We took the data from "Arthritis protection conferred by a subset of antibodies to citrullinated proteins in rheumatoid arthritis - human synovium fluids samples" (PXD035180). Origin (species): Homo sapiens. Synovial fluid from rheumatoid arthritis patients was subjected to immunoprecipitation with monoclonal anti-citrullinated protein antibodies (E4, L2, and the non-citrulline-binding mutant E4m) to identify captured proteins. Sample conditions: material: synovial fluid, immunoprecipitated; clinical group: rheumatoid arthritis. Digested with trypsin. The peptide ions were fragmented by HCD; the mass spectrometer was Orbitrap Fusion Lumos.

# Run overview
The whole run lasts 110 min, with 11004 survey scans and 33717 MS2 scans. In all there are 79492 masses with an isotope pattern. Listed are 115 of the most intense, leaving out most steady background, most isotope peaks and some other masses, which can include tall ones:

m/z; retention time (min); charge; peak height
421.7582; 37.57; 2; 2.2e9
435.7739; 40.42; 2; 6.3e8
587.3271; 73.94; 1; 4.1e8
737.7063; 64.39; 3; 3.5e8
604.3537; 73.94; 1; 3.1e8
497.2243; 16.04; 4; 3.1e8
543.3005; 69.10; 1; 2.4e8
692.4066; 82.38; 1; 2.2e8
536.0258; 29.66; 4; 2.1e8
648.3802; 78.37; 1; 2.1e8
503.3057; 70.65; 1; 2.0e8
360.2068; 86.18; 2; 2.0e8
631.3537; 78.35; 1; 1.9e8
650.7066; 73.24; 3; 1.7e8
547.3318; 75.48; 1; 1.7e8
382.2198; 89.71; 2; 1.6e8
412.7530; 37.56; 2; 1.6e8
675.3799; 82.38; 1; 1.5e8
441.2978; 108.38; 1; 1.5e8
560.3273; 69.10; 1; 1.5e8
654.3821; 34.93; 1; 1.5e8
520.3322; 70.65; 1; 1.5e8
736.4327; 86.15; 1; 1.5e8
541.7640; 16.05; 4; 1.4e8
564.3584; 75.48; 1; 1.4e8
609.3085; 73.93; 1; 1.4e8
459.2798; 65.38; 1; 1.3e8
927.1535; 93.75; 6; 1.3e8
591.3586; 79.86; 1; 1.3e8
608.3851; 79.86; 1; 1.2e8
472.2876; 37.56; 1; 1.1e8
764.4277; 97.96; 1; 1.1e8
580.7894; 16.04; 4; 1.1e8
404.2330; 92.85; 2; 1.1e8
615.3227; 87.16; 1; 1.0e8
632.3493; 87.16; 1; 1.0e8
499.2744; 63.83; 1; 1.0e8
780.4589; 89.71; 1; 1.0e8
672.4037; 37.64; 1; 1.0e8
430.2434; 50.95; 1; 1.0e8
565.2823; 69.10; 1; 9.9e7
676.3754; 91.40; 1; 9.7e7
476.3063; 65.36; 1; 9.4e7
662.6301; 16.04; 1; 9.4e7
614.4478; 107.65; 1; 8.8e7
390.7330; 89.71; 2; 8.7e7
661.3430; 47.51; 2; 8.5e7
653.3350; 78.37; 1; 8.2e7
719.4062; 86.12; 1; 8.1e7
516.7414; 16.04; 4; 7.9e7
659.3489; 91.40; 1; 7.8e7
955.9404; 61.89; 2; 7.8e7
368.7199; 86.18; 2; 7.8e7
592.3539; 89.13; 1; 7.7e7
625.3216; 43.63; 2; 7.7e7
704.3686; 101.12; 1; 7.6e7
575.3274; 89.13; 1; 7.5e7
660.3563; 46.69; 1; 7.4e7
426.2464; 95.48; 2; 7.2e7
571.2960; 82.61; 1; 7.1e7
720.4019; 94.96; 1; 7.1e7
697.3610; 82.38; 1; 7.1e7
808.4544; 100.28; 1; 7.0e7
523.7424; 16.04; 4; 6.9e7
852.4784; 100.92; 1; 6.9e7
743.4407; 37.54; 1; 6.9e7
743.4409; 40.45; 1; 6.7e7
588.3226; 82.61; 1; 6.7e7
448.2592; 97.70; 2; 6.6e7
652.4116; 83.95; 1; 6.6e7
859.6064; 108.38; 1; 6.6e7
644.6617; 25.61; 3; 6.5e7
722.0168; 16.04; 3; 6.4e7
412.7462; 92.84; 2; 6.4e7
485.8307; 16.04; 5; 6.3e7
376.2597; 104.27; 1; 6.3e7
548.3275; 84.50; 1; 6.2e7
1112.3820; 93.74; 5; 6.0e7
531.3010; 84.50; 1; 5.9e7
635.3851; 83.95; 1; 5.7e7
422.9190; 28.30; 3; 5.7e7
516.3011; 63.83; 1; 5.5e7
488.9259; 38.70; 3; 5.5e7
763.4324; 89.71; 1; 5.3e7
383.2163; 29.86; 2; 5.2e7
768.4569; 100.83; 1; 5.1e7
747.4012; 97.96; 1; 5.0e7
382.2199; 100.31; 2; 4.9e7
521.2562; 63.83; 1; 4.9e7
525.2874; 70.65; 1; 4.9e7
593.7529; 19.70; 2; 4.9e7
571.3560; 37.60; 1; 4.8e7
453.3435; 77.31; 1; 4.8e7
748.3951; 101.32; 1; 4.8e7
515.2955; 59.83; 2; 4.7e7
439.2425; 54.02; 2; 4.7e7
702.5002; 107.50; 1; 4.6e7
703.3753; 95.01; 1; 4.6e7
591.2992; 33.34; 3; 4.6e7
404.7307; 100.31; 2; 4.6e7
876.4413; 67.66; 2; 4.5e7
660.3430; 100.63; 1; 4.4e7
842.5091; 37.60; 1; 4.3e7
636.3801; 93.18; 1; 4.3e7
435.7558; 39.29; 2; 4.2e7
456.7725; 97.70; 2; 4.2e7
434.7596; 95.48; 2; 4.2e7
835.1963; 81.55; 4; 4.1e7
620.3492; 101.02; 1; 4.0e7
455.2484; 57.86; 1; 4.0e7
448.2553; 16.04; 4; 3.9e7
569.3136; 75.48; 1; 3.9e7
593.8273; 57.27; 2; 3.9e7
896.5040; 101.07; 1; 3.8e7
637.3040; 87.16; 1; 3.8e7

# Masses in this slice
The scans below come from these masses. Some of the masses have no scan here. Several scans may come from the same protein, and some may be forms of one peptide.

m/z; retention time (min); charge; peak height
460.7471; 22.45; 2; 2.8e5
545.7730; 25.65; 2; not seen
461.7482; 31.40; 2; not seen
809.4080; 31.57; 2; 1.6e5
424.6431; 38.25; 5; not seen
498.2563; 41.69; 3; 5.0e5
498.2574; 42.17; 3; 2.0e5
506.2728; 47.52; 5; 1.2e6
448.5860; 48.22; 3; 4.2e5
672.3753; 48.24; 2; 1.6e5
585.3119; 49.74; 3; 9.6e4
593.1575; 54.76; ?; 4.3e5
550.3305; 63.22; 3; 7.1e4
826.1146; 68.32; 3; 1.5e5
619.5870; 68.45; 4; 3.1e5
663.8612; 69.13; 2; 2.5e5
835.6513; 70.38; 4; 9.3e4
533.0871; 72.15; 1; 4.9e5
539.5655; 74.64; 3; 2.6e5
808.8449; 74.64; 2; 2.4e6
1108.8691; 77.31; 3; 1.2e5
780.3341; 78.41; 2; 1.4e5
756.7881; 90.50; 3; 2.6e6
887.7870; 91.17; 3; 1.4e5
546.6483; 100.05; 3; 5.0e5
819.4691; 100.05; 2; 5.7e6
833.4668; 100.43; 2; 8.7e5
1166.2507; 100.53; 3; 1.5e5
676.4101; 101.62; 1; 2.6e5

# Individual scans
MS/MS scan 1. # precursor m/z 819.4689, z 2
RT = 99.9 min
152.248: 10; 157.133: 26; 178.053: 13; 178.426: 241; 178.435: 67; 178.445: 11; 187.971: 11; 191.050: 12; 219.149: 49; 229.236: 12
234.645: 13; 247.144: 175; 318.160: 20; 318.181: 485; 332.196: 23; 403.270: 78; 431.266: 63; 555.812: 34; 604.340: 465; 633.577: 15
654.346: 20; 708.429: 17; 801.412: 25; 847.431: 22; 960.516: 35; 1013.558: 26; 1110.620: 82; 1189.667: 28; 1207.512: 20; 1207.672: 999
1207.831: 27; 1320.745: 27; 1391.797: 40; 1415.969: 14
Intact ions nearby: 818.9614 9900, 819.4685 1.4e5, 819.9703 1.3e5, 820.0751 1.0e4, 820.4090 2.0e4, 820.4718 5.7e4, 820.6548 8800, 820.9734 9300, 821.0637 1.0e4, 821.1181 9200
Fragment ions: 219.149 = a(2) | 247.144 = b(2) | 318.181 = b(3) | 332.196 = int(FAI) | 403.270 = a(4) | 431.266 = b(4) | 555.812 = y(10)²⁺ | 604.340 = y(11)²⁺ | 708.429 = y(6) | 1013.558 = y(9) | 1110.620 = y(10) | 1189.667 = y(11)-H2O | 1207.672 = y(11) | 1320.745 = y(12) | 1391.797 = y(13)
Shortlist: {"VFAIPPSFASIFLTK": "90%"}

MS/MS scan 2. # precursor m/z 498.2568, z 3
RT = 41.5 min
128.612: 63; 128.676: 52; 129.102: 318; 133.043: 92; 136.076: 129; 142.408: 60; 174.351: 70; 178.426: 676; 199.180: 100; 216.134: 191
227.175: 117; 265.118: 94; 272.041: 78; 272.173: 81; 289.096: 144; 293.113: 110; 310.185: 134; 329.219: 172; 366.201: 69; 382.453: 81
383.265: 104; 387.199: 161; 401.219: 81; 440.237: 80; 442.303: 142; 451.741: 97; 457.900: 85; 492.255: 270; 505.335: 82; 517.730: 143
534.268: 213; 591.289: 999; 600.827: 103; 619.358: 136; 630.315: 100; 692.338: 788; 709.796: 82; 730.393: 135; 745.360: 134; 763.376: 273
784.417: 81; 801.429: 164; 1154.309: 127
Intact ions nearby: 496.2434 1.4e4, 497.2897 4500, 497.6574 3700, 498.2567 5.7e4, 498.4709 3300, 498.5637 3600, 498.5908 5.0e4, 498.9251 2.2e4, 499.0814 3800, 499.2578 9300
Fragment ions: 133.043 = imm C(cam) | 199.180 = int(LI-CO) | 216.134 = b(2) | 227.175 = int(LI) | 272.173 = y(2) | 289.096 = int(C(cam)Q) | 329.219 = b(3) | 387.199 = y(3) | 401.219 = b(7)²⁺ | 442.303 = b(4) | 451.741 = b(8)²⁺ | 492.255 = prec-H2O³⁺ | 534.268 = y(4) | 591.289 = y(5) | 630.315 = y(11)-H2O²⁺ | 692.338 = y(6) | 730.393 = b(6) | 745.360 = y(7)-H2O | 763.376 = y(7) | 801.429 = b(7)
Shortlist: {"SKLIC(cam)QATGFS(fo)PR": "90%"}

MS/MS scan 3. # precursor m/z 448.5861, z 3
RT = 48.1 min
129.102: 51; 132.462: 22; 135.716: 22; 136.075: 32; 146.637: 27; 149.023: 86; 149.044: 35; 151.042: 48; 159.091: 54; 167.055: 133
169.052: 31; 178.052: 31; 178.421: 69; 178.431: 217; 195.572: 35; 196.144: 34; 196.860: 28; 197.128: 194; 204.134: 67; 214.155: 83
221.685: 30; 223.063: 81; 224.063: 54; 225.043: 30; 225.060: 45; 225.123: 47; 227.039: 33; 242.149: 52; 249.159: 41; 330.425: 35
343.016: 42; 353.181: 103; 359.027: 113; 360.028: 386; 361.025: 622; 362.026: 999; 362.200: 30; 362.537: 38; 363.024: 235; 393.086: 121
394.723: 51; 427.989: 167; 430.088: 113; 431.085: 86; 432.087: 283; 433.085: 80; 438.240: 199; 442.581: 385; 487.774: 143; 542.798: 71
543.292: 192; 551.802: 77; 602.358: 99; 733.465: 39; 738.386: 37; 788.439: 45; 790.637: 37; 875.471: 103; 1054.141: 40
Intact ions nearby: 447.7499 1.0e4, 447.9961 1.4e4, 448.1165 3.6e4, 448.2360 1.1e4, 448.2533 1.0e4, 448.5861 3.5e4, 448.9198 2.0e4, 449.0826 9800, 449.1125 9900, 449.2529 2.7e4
Fragment ions: 129.102 = y(1)-H2O | 159.091 = imm W | 204.134 = y(2) | 214.155 = a(2) | 225.123 = b(2)-NH3 | 242.149 = b(2) | 353.181 = b(3)-NH3 | 394.723 = y(6)²⁺ | 438.240 = y(7)²⁺ | 442.581 = prec-H2O³⁺ | 487.774 = y(8)²⁺ | 542.798 = y(9)-H2O²⁺ | 543.292 = y(9)-NH3²⁺ | 551.802 = y(9)²⁺ | 602.358 = y(5) | 788.439 = y(6) | 875.471 = y(7)
Shortlist: {"QIQVSWLREGK": "99%"}

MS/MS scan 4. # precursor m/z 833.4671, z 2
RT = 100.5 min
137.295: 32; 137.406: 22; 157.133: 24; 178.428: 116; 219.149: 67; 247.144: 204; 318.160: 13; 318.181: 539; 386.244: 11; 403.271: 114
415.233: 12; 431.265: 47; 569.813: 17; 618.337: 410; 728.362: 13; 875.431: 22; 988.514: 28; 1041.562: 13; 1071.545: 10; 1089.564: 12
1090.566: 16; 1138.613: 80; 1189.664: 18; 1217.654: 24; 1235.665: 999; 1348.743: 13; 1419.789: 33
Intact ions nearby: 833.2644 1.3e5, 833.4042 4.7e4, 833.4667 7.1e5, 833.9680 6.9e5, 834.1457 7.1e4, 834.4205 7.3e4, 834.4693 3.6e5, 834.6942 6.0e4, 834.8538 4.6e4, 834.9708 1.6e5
Fragment ions: 219.149 = a(2) | 247.144 = b(2) | 318.181 = b(3) | 403.271 = a(4) | 431.265 = b(4) | 569.813 = y(10)²⁺ | 618.337 = y(11)²⁺ | 1041.562 = y(9) | 1138.613 = y(10) | 1217.654 = y(11)-H2O | 1235.665 = y(11) | 1348.743 = y(12) | 1419.789 = y(13)
Shortlist: {"VFAIPPS(fo)FASIFLTK": "15%", "VFAIPPSFAS(fo)IFLTK": "15%", "VFAIPPSFASIFLT(fo)K": "10%"}
Too few site-determining ions to place the modification firmly.

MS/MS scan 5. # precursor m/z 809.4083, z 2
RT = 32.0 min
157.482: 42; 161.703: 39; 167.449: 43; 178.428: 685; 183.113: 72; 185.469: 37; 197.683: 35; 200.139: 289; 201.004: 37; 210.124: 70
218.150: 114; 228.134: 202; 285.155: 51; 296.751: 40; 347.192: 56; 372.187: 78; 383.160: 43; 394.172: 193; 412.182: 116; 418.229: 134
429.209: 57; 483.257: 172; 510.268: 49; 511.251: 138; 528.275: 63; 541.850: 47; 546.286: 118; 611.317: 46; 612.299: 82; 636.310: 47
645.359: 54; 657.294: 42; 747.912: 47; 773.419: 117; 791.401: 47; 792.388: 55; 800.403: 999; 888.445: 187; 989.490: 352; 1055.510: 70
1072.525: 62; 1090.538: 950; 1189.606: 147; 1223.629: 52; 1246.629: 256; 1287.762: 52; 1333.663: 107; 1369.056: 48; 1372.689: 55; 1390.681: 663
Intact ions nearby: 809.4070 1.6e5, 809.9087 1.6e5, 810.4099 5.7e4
Fragment ions: 200.139 = a(2) | 210.124 = b(2)-H2O | 218.150 = y(2) | 228.134 = b(2) | 285.155 = b(3) | 347.192 = y(3) | 372.187 = b(4) | 412.182 = b(5)-NH3 | 418.229 = y(4) | 429.209 = b(5) | 510.268 = b(6)-H2O | 511.251 = b(6)-NH3 | 528.275 = b(6) | 546.286 = y(5) | 611.317 = b(7)-H2O | 612.299 = b(7)-NH3 | 645.359 = y(6) | 773.419 = y(7) | 800.403 = prec-H2O²⁺ | 888.445 = y(8) | 989.490 = y(9) | 1055.510 = b(11)-NH3 | 1072.525 = b(11) | 1090.538 = y(10) | 1189.606 = y(11) | 1246.629 = y(12) | 1333.663 = y(13) | 1390.681 = y(14)
Shortlist: {"QVGSGVTTDQVQAEAK": "99%"}

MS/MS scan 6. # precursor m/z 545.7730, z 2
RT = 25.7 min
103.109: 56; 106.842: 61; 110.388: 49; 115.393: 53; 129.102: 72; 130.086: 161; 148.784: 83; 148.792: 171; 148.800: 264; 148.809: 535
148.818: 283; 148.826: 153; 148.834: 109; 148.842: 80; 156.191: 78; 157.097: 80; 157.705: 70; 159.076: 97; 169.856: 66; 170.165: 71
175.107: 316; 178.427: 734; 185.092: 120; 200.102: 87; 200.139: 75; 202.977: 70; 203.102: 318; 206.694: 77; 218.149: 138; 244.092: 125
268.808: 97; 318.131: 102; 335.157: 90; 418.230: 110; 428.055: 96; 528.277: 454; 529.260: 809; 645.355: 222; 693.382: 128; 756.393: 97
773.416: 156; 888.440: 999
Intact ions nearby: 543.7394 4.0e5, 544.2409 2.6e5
Against scan 5, this peptide measures about 527.27 Da lighter. The peaks in common include that scan's y(2), y(4), y(6), y(7) and y(8).
Fragment ions: 129.102 = y(1)-H2O | 130.086 = y(1)-NH3 | 175.107 = a(2) | 185.092 = b(2)-H2O | 200.102 = int(QA) | 200.139 = y(2)-H2O | 203.102 = b(2) | 218.149 = y(2) | 244.092 = int(DQ) | 318.131 = b(3) | 418.230 = y(4) | 528.277 = y(5)-H2O | 529.260 = y(5)-NH3 | 645.355 = y(6) | 756.393 = y(7)-NH3 | 773.416 = y(7) | 888.440 = y(8)
Shortlist: {"TTDQVQAEAK": "99%"}

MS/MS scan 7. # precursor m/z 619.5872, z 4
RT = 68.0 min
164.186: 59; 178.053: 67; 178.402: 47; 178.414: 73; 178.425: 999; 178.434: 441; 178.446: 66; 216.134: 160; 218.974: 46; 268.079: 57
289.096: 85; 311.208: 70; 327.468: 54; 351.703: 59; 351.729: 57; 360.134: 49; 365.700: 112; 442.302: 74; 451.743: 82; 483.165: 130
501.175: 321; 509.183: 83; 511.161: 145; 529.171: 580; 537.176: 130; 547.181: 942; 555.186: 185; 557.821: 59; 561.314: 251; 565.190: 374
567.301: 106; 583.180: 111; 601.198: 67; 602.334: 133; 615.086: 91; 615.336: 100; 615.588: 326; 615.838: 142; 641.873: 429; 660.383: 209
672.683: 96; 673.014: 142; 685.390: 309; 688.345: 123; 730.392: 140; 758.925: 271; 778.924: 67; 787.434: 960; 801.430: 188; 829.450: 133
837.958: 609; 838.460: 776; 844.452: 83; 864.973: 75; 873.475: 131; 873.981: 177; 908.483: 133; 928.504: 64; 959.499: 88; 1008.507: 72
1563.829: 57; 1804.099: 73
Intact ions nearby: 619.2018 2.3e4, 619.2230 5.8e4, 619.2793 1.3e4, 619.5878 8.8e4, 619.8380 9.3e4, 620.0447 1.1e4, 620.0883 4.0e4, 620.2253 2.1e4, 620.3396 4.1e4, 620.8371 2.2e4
Compared with scan 2, the neutral mass is about 982.57 Da heavier. Shared peaks include scan 2's b(2), b(4), b(6), b(7) and b(8)²⁺.
Fragment ions: 216.134 = b(2) | 289.096 = int(C(cam)Q) | 311.208 = b(3)-H2O | 360.134 = int(C(cam)QA) | 365.700 = b(6)²⁺ | 442.302 = b(4) | 451.743 = b(8)²⁺ | 561.314 = y(4) | 602.334 = b(5) | 615.086 = prec-H2O⁴⁺ | 615.336 = prec-NH3⁴⁺ | 641.873 = y(10)²⁺ | 660.383 = y(5) | 685.390 = y(11)²⁺ | 730.392 = b(6) | 758.925 = y(12)²⁺ | 778.924 = y(13)-NH3²⁺ | 787.434 = y(13)²⁺ | 801.430 = b(7) | 829.450 = y(14)-NH3²⁺ | 837.958 = y(14)²⁺ | 838.460 = y(14)²⁺ iso1 | 844.452 = b(15)²⁺ | 873.475 = y(15)²⁺ | 873.981 = y(15)²⁺ iso1 | 908.483 = b(16)²⁺ | 928.504 = y(16)-H2O²⁺ | 959.499 = b(9) | 1008.507 = y(17)-H2O²⁺
Shortlist: {"SKLIC(cam)QATGFSPRQIQVSWLR": "99%"}

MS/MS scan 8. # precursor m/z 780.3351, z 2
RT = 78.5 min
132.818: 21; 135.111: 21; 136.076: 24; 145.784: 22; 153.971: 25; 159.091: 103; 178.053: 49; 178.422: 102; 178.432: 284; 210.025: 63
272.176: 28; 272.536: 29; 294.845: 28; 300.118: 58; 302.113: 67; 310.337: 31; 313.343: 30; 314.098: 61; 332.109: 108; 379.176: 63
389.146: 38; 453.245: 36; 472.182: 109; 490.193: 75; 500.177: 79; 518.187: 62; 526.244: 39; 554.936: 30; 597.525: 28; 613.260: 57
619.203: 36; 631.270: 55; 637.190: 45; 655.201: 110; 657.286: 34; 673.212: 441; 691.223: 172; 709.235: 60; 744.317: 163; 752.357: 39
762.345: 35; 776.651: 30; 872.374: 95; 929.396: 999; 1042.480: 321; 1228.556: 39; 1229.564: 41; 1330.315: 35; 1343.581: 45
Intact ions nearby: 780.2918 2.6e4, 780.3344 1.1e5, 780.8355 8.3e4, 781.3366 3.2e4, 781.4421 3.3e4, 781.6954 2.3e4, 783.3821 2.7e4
Fragment ions: 159.091 = imm W | 302.113 = int(DW) | 314.098 = b(3)-H2O | 332.109 = b(3) | 379.176 = y(3) | 389.146 = int(SDW) | 490.193 = a(4) | 500.177 = b(4)-H2O | 518.187 = b(4) | 526.244 = y(4) | 613.260 = b(5)-H2O | 631.270 = b(5) | 657.286 = y(5) | 744.317 = y(6) | 872.374 = y(7) | 929.396 = y(8) | 1042.480 = y(9) | 1228.556 = y(10) | 1229.564 = y(10) iso1 | 1343.581 = y(11)
Shortlist: {"ESDWLGQSMFTCR": "99%"}

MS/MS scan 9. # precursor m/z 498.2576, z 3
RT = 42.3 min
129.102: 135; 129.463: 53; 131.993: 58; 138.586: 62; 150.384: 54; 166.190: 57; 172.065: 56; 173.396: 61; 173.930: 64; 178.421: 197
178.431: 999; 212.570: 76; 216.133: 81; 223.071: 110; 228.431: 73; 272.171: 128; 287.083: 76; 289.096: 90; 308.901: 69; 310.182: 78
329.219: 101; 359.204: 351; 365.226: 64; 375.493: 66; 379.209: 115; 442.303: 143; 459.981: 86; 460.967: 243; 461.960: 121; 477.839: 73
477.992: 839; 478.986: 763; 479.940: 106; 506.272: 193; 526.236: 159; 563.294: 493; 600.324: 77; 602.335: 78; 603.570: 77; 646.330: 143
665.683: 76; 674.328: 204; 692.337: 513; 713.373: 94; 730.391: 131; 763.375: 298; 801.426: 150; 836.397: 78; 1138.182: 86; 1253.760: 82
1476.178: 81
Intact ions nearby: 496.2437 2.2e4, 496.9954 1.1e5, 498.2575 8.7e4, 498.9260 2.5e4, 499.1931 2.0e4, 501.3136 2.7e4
The same precursor as scan 2. A modification may sit on another residue here, which would move the fragments between the two sites. Recurring here: that scan's b(2), b(3), b(4), b(6), b(7), y(2), y(6) and y(7).
Fragment ions: 216.133 = b(2) | 272.171 = y(2) | 329.219 = b(3) | 359.204 = y(3) | 442.303 = b(4) | 506.272 = y(4) | 526.236 = y(9)²⁺ | 563.294 = y(5) | 602.335 = b(5) | 674.328 = y(6)-H2O | 692.337 = y(6) | 730.391 = b(6) | 763.375 = y(7) | 801.426 = b(7)
Shortlist: {"SKLIC(cam)QAT(fo)GFSPR": "90%"}

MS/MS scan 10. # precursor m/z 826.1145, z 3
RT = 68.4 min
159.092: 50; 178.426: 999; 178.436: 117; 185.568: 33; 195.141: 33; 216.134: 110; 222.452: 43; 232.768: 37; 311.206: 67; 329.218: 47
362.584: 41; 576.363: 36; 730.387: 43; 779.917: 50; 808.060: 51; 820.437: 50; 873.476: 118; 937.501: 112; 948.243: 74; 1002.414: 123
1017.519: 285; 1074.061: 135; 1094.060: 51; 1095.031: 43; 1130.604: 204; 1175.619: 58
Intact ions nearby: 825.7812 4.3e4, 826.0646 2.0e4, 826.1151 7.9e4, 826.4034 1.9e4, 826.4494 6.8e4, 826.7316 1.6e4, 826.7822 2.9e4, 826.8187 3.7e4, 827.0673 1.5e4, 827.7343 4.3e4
Fragment ions: 159.092 = imm W | 216.134 = b(2) | 311.206 = b(3)-H2O | 329.218 = b(3) | 730.387 = b(6) | 873.476 = y(15)²⁺ | 937.501 = y(16)²⁺ | 1017.519 = y(17)²⁺ | 1074.061 = y(18)²⁺ | 1130.604 = y(19)²⁺
Shortlist: {"SKLIC(cam)QATGFSPRQIQVSWLR isolated at M+1": "90%"}

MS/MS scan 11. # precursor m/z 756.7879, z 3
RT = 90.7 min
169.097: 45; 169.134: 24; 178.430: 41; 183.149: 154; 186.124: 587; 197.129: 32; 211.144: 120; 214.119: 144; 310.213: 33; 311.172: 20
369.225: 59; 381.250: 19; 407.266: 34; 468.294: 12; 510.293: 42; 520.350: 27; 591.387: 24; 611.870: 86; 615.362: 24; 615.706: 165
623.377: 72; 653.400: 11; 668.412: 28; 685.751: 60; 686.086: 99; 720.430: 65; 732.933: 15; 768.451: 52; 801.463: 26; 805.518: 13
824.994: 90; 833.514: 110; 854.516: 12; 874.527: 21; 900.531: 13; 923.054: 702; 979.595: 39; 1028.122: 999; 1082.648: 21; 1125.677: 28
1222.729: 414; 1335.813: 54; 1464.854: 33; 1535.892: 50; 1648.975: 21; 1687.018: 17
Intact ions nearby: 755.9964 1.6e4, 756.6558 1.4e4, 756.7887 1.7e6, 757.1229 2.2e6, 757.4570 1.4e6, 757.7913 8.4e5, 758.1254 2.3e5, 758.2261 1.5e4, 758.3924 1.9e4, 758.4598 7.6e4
Fragment ions: 169.134 = int(VP-CO) | 183.149 = int(PL-CO) | 186.124 = a(2) | 197.129 = int(VP) | 211.144 = int(PL) | 214.119 = b(2) | 310.213 = int(VPL) | 311.172 = b(3) | 369.225 = y(3) | 381.250 = int(PVIA) | 407.266 = int(VPLP) | 468.294 = y(4) | 510.293 = int(PVIAE) | 520.350 = int(PLPVI) | 591.387 = int(PLPVIA) | 611.870 = y(11)²⁺ | 615.362 = y(5) | 623.377 = int(PVIAEL) | 653.400 = y(18)³⁺ | 668.412 = y(12)²⁺ | 685.751 = y(19)³⁺ | 686.086 = y(19)³⁺ iso1 | 732.933 = y(13)²⁺ | 768.451 = y(14)²⁺ | 801.463 = y(7) | 824.994 = y(15)²⁺ | 874.527 = y(16)²⁺ | 900.531 = y(8) | 923.054 = y(17)²⁺ | 979.595 = y(18)²⁺ | 1028.122 = y(19)²⁺ | 1125.677 = y(10) | 1222.729 = y(11) | 1335.813 = y(12) | 1464.854 = y(13) | 1535.892 = y(14) | 1648.975 = y(15)
Shortlist: {"NVPLPVIAELPPKVSVFVPPR": "99%"}

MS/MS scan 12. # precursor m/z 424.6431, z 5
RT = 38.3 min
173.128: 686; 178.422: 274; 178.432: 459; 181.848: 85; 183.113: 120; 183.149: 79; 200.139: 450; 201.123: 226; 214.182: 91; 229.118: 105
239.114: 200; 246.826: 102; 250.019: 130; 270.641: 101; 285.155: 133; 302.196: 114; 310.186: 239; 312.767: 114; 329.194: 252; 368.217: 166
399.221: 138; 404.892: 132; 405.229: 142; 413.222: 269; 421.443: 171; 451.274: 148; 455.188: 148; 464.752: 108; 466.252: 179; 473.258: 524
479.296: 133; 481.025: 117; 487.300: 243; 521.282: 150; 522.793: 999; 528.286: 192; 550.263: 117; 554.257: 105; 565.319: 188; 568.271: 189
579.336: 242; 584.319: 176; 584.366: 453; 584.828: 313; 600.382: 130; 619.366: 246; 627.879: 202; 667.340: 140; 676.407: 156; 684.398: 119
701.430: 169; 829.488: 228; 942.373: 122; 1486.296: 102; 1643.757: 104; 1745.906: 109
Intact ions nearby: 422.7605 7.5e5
Fragment ions: 173.128 = a(2) | 183.113 = b(2)-H2O | 201.123 = b(2) | 270.641 = b(5)²⁺ | 451.274 = y(12)³⁺ | 455.188 = int(THTD) | 479.296 = y(8)²⁺ | 487.300 = y(4) | 584.366 = y(10)²⁺ | 600.382 = y(5) | 619.366 = y(11)-NH3²⁺ | 627.879 = y(11)²⁺ | 676.407 = y(12)²⁺ | 684.398 = y(6)-NH3 | 701.430 = y(6) | 829.488 = y(7)
Shortlist: {"TVTHTDLPSPLKQTISRPK": "99%"}

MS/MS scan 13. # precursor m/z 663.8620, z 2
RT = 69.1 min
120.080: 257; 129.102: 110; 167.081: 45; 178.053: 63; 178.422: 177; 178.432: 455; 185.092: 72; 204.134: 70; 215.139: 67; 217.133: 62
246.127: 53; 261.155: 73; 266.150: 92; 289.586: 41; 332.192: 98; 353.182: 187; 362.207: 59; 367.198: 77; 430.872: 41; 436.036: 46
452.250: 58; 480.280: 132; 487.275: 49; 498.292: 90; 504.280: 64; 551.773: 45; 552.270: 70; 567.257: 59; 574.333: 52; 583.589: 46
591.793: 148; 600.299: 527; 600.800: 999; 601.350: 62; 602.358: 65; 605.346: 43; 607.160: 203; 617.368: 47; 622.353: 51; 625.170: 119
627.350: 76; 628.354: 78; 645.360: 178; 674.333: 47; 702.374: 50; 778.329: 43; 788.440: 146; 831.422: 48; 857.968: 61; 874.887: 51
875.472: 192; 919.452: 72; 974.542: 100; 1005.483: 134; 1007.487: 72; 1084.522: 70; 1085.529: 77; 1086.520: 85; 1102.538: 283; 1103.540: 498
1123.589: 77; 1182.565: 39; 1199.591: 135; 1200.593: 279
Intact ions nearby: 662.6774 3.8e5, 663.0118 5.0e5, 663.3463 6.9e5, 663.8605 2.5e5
Against scan 3, this peptide measures about 17.03 Da lighter. The peaks in common include scan 3's y(2), y(5), y(6) and y(7).
Fragment ions: 129.102 = y(1)-H2O | 204.134 = y(2) | 353.182 = b(3) | 452.250 = b(4) | 602.358 = y(5) | 788.440 = y(6) | 875.472 = y(7) | 974.542 = y(8) | 1123.589 = b(9)
Shortlist: {"(pyro)-QIQVSWLREGK": "90%"}

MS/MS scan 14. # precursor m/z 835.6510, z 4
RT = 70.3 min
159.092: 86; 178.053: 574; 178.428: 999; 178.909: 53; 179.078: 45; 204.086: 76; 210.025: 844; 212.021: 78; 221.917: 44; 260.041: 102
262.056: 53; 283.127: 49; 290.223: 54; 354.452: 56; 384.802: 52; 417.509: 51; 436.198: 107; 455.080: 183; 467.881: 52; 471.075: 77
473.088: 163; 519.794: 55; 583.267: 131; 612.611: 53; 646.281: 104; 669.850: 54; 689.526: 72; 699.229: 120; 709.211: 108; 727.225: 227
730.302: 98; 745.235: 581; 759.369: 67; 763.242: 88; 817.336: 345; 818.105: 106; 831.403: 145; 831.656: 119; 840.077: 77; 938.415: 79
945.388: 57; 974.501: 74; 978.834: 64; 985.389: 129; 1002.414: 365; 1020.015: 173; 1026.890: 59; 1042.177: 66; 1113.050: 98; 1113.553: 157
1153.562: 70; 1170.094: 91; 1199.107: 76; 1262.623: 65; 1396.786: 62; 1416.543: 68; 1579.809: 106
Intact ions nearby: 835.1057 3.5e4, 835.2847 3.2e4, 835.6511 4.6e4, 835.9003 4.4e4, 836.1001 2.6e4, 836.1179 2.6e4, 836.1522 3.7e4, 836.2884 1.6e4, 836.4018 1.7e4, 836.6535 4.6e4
Fragment ions: 159.092 = imm W | 436.198 = y(3) | 583.267 = y(4) | 730.302 = y(5) | 759.369 = y(19)³⁺ | 817.336 = y(6) | 831.403 = prec-NH3⁴⁺ | 831.656 = prec-NH3⁴⁺ iso1 | 938.415 = y(8)-CH4SO | 945.388 = y(7) | 985.389 = y(8)-NH3 | 1002.414 = y(8) | 1020.015 = b(19)²⁺ | 1113.050 = b(20)²⁺ | 1113.553 = b(20)²⁺ iso1 | 1579.809 = b(15)
Shortlist: {"ESGPTTYKVTSTLTIKESDWLGQSM(ox)FTC(cam)R": "90%"}

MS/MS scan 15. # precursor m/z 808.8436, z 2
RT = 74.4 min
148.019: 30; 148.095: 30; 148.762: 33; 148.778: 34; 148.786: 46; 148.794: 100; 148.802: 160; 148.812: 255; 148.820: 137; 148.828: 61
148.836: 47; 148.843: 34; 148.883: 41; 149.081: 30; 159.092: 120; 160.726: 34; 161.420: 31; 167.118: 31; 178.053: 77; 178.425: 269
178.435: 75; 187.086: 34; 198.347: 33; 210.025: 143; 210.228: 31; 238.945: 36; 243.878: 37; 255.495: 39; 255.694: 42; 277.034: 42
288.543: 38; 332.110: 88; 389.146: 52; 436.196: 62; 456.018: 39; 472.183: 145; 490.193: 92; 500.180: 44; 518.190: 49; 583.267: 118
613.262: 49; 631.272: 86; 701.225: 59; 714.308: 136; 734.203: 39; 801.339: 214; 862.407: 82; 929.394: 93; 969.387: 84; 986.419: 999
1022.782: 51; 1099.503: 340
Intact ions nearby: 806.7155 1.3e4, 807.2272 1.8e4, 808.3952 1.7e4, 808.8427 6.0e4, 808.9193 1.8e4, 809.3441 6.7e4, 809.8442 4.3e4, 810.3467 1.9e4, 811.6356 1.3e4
Compared with scan 8, the neutral mass is about 57.02 Da heavier. The peaks in common include that scan's b(3), b(4) and b(5). Shifted by that mass: that scan's y(3) to 436.196, y(4) to 583.267, y(5) to 714.308, y(6) to 801.339, y(7) to 929.394.
Fragment ions: 159.092 = imm W | 332.110 = b(3) | 389.146 = int(SDW) | 436.196 = y(3) | 490.193 = a(4) | 500.180 = b(4)-H2O | 518.190 = b(4) | 583.267 = y(4) | 613.262 = b(5)-H2O | 631.272 = b(5) | 714.308 = y(5) | 801.339 = y(6) | 929.394 = y(7) | 969.387 = y(8)-NH3 | 986.419 = y(8) | 1099.503 = y(9)
Shortlist: {"ESDWLGQSMFTC(cam)R": "99%"}

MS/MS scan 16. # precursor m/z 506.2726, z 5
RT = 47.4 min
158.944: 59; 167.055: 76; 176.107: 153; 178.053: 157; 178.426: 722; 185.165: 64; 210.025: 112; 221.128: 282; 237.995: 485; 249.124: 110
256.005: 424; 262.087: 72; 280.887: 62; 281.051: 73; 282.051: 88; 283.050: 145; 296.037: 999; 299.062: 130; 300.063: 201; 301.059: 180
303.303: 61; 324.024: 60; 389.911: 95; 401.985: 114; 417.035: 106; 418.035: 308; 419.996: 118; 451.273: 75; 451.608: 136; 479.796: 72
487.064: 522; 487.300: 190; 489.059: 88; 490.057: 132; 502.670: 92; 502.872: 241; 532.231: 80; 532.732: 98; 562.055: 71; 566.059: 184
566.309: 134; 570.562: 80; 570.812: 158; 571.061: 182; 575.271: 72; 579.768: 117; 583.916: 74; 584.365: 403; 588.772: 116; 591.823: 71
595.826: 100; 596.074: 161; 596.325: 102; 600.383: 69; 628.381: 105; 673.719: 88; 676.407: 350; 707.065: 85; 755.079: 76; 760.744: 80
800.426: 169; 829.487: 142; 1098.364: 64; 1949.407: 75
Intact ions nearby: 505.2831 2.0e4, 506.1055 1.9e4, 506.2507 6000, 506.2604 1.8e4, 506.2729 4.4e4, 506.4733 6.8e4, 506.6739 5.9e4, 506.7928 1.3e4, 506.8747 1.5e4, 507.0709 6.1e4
Compared with scan 12, this peptide measures about 408.15 Da heavier. Shared peaks include that scan's y(4), y(5), y(7), y(10)²⁺, y(12)²⁺ and y(12)³⁺.
Fragment ions: 221.128 = a(2) | 249.124 = b(2) | 389.911 = y(10)³⁺ | 451.273 = y(12)³⁺ | 487.300 = y(4) | 502.670 = prec-H2O⁵⁺ | 502.872 = prec-NH3⁵⁺ | 532.231 = b(9)²⁺ | 532.732 = b(9)²⁺ iso1 | 579.768 = b(10)-H2O²⁺ | 584.365 = y(10)²⁺ | 588.772 = b(10)²⁺ | 600.383 = y(5) | 676.407 = y(12)²⁺ | 707.065 = y(19)³⁺ | 829.487 = y(7)
Shortlist: {"FTC(cam)TVTHTDLPSPLKQTISRPK": "90%"}

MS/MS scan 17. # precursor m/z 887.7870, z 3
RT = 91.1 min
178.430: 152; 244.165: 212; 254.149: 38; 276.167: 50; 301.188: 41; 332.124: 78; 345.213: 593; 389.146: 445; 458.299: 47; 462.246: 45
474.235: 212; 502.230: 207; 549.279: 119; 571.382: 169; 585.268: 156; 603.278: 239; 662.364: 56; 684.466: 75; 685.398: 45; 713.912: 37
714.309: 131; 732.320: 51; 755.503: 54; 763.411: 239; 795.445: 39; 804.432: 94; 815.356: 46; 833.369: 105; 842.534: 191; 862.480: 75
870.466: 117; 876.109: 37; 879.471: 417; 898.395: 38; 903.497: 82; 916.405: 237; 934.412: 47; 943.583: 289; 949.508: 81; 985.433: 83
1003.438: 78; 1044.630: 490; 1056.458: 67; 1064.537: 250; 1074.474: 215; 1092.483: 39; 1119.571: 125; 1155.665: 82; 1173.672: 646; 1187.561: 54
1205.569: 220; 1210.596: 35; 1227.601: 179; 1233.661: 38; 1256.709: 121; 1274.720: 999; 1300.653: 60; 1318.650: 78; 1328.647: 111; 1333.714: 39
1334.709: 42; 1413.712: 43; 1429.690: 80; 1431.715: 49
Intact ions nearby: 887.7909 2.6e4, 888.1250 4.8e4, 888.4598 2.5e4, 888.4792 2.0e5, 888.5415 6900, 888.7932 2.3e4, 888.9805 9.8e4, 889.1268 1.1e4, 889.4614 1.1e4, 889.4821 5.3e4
Fragment ions: 276.167 = y(2) | 462.246 = y(3) | 549.279 = y(4) | 662.364 = y(5) | 763.411 = y(6) | 804.432 = b(7) | 862.480 = y(7) | 903.497 = b(8) | 949.508 = y(8) | 1064.537 = y(9) | 1119.571 = b(10) | 1227.601 = y(10) | 1328.647 = y(11) | 1333.714 = b(12) | 1334.709 = b(12) iso1 | 1429.690 = y(12)
Shortlist: {"STKLTC(cam)LVTDLTTYDSVTISWTR": "99%"}

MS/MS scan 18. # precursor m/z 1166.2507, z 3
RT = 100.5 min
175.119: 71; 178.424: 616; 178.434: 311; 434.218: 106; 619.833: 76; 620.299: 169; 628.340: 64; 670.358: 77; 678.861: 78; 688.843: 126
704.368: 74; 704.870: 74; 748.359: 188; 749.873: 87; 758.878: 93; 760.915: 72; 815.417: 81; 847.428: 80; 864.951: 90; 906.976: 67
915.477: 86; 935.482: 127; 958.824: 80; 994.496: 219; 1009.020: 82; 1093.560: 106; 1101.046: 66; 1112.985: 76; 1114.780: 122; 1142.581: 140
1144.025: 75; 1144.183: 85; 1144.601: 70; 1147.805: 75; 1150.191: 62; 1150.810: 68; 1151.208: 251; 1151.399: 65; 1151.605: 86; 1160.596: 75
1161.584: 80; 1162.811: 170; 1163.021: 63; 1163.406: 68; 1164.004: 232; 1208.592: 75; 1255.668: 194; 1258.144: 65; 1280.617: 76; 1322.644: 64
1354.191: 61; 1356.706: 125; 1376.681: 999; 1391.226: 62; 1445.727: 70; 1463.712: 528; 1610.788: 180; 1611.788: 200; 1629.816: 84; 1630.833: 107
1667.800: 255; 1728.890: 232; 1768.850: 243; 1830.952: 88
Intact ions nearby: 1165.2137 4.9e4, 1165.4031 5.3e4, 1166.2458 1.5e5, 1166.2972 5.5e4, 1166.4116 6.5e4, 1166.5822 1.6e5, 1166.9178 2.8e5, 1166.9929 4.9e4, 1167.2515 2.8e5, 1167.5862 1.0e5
Fragment ions: 175.119 = y(1) | 434.218 = y(3) | 620.299 = y(4) | 628.340 = b(11)²⁺ | 678.861 = b(12)²⁺ | 688.843 = y(11)²⁺ | 748.359 = y(5) | 749.873 = b(13)-H2O²⁺ | 758.878 = b(13)²⁺ | 815.417 = b(14)²⁺ | 847.428 = y(6) | 864.951 = b(15)²⁺ | 915.477 = b(16)²⁺ | 935.482 = b(17)-NH3²⁺ | 994.496 = y(7) | 1009.020 = b(18)-NH3²⁺ | 1093.560 = y(8) | 1101.046 = b(20)-NH3²⁺ | 1142.581 = b(10) | 1208.592 = y(9) | 1255.668 = b(11) | 1356.706 = b(12) | 1376.681 = y(11) | 1463.712 = y(12) | 1610.788 = y(13) | 1611.788 = y(13) iso1 | 1629.816 = b(14) | 1667.800 = y(14) | 1728.890 = b(15) | 1768.850 = y(15)
Shortlist: {"EQLNLRESATITC(cam)LVTGFSPADVFVQWMQR": "99%"}

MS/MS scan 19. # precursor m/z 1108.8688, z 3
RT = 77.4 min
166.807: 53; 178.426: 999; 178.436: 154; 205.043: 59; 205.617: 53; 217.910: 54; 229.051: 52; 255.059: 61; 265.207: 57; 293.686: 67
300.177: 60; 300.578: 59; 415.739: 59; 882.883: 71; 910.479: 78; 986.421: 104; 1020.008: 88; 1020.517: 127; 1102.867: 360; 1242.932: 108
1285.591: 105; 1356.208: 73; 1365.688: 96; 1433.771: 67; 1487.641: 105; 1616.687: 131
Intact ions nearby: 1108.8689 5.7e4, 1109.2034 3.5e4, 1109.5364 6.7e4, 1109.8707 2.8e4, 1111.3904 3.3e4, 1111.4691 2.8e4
Fragment ions: 910.479 = b(17)-NH3²⁺ | 986.421 = y(8) | 1020.008 = b(19)²⁺ | 1020.517 = b(19)²⁺ iso1 | 1102.867 = prec-NH3³⁺ | 1285.591 = y(10) | 1365.688 = b(13) | 1487.641 = y(12) | 1616.687 = y(13)
Shortlist: {"ESGPTTYKVTSTLTIKESDWLGQSMFTC(cam)R isolated at M+1": "60%"}

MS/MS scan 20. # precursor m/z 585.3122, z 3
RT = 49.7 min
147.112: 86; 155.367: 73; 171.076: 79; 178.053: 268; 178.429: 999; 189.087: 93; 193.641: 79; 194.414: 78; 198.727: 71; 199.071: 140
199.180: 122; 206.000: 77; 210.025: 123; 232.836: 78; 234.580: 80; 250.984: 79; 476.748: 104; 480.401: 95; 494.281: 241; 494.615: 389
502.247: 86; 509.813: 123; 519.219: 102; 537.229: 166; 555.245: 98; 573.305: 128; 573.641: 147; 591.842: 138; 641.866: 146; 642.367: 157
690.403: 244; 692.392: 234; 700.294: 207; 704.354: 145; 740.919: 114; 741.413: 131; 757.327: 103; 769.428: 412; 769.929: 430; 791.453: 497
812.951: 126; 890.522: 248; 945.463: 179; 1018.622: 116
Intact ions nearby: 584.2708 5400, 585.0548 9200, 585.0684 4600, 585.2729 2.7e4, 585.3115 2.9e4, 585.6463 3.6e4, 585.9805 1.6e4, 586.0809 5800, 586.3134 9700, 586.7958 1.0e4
Fragment ions: 147.112 = y(1) | 189.087 = a(2) | 199.071 = b(2)-H2O | 494.281 = y(13)³⁺ | 494.615 = y(13)³⁺ iso1 | 509.813 = y(9)²⁺ | 555.245 = b(6)-H2O | 641.866 = y(11)²⁺ | 642.367 = y(11)²⁺ iso1 | 690.403 = y(6) | 692.392 = y(12)²⁺ | 740.919 = y(13)²⁺ | 769.428 = y(14)²⁺ | 769.929 = y(14)²⁺ iso1 | 791.453 = y(7) | 812.951 = y(15)²⁺ | 890.522 = y(8) | 945.463 = b(9)-H2O | 1018.622 = y(9)
Shortlist: {"ESGPTTYKVTS(fo)TLTIK": "40%", "ESGPTTYKVTST(fo)LTIK": "20%", "ESGPTTYKVTSTLT(fo)IK": "20%"}
Too few site-determining ions to place the modification firmly.

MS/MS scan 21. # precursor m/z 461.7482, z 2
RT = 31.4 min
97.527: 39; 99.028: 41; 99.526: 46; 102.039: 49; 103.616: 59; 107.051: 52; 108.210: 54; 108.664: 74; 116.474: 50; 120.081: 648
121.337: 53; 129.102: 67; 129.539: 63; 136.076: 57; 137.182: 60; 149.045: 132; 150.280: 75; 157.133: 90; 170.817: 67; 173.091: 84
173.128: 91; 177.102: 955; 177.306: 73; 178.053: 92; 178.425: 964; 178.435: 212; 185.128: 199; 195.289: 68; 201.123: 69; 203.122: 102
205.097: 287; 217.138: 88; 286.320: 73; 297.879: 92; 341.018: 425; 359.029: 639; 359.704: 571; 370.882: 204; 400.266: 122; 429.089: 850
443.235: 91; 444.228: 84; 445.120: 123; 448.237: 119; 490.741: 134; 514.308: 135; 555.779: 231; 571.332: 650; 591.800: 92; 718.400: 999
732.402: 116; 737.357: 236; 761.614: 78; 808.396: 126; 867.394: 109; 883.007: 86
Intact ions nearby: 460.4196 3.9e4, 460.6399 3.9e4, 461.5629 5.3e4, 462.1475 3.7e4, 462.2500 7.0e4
Fragment ions: 120.081 = imm F | 129.102 = y(1)-H2O | 177.102 = a(2) | 205.097 = b(2) | 359.704 = y(6)²⁺ | 400.266 = y(3) | 514.308 = y(4) | 571.332 = y(5) | 718.400 = y(6)
Shortlist: {"GFFGNPRK": "95%"}

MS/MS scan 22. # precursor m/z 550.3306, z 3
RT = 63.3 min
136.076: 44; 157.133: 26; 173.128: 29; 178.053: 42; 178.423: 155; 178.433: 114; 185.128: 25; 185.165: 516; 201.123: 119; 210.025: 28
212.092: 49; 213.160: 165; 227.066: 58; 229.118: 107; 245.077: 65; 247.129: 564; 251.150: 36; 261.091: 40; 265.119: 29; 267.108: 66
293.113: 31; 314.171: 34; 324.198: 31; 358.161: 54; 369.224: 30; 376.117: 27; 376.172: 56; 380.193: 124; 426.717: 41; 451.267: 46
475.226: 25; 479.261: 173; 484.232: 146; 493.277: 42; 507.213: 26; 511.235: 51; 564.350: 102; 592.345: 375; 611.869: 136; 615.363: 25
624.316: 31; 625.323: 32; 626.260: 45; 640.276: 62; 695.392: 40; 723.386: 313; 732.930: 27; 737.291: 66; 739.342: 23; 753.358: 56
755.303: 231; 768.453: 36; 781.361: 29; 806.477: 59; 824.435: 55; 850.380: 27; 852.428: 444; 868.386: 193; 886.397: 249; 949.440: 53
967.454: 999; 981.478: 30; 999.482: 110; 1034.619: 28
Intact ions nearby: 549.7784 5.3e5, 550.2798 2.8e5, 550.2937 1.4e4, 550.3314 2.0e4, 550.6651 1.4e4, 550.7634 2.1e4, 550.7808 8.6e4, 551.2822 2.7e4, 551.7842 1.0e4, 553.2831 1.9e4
Fragment ions: 157.133 = a(2) | 185.128 = b(2) | 314.171 = b(3) | 369.224 = y(3) | 451.267 = y(4)-NH3 | 611.869 = y(11)²⁺ | 615.363 = y(5) | 732.930 = y(13)²⁺ | 768.453 = y(14)²⁺ | 1034.619 = b(10)
Shortlist: {"IAELPPKVSVFVPPR": "35%"}

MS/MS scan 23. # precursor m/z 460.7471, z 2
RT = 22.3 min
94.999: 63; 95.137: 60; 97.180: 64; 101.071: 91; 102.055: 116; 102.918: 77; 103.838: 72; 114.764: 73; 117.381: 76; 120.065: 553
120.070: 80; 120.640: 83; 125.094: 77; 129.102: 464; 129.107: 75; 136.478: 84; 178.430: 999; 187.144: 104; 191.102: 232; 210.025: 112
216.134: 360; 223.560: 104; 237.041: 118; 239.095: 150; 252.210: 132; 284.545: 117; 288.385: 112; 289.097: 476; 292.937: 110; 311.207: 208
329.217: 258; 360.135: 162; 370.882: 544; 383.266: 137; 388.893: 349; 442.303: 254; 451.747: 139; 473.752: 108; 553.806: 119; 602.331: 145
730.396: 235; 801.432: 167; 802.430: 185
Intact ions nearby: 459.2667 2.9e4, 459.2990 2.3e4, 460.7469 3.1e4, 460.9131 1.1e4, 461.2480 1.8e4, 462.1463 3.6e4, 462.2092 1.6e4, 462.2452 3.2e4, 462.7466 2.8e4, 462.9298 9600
Relative to scan 7, this peptide measures about 1554.84 Da lighter. The peaks in common include that scan's b(2), b(4), b(5), b(6) and b(7).
Fragment ions: 101.071 = imm Q | 102.055 = y(1)-H2O | 120.065 = y(1) | 191.102 = y(2) | 216.134 = b(2) | 311.207 = b(3)-H2O | 329.217 = b(3) | 360.135 = int(C(cam)QA) | 442.303 = b(4) | 451.747 = prec-H2O²⁺ | 602.331 = b(5) | 730.396 = b(6) | 801.432 = b(7)
Shortlist: {"SKLIC(cam)QAT": "99%"}

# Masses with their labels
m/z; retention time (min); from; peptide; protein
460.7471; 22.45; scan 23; SKLIC(cam)QAT; IGHM (or a close relative)
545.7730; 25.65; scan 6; TTDQVQAEAK; IGHM (or a close relative)
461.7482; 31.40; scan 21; GFFGNPRK; IGHM (or a close relative)
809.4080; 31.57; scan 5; QVGSGVTTDQVQAEAK; IGHM (or a close relative)
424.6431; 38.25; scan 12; TVTHTDLPSPLKQTISRPK; IGHM (or a close relative)
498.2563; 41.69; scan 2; SKLIC(cam)QATGFS(fo)PR; IGHM (or a close relative)
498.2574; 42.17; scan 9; SKLIC(cam)QAT(fo)GFSPR; IGHM (or a close relative)
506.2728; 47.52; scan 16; FTC(cam)TVTHTDLPSPLKQTISRPK; IGHM (or a close relative)
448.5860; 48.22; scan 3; QIQVSWLREGK; IGHM
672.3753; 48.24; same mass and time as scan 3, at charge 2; QIQVSWLREGK; IGHM
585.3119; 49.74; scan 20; ESGPTTYKVTS(fo)TLTIK (site uncertain); IGHM (or a close relative)
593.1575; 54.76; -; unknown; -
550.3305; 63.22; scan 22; IAELPPKVSVFVPPR (only a guess); IGHM (or a close relative), if the peptide is right
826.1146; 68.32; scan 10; SKLIC(cam)QATGFSPRQIQVSWLR isolated at M+1; IGHM
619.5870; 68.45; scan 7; SKLIC(cam)QATGFSPRQIQVSWLR; IGHM
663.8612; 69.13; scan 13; (pyro)-QIQVSWLREGK; IGHM
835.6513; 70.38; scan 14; ESGPTTYKVTSTLTIKESDWLGQSM(ox)FTC(cam)R; IGHM
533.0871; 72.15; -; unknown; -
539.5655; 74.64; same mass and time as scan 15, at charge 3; ESDWLGQSMFTC(cam)R; IGHM
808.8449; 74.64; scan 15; ESDWLGQSMFTC(cam)R; IGHM
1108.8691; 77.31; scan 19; ESGPTTYKVTSTLTIKESDWLGQSMFTC(cam)R isolated at M+1 (uncertain); IGHM, if the peptide is right
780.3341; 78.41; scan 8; ESDWLGQSMFTCR; IGHM
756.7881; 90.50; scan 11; NVPLPVIAELPPKVSVFVPPR; IGHM (or a close relative)
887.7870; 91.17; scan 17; STKLTC(cam)LVTDLTTYDSVTISWTR; IGHM (or a close relative)
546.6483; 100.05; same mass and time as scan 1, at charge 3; VFAIPPSFASIFLTK; IGHM (or a close relative)
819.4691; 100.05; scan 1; VFAIPPSFASIFLTK; IGHM (or a close relative)
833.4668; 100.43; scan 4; VFAIPPS(fo)FASIFLTK (only a guess); IGHM (or a close relative), if the peptide is right
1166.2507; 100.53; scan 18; EQLNLRESATITC(cam)LVTGFSPADVFVQWMQR; IGHM (or a close relative)
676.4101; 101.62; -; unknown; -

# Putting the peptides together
- Scans 1, 2, 3, 5, 6, 7, 8, 9, 10, 11, 12, 13, 14, 15, 16, 17, 18, 20, 21 and 23: 16 peptides of Immunoglobulin heavy constant mu (IGHM, P01871). These scans cover residues 100-120, 122-198, 224-261, 301-322 and 339-368 of its 474 residues. 12 of the peptides could also come from a close relative. Scans 4, 19 and 22 may belong here too.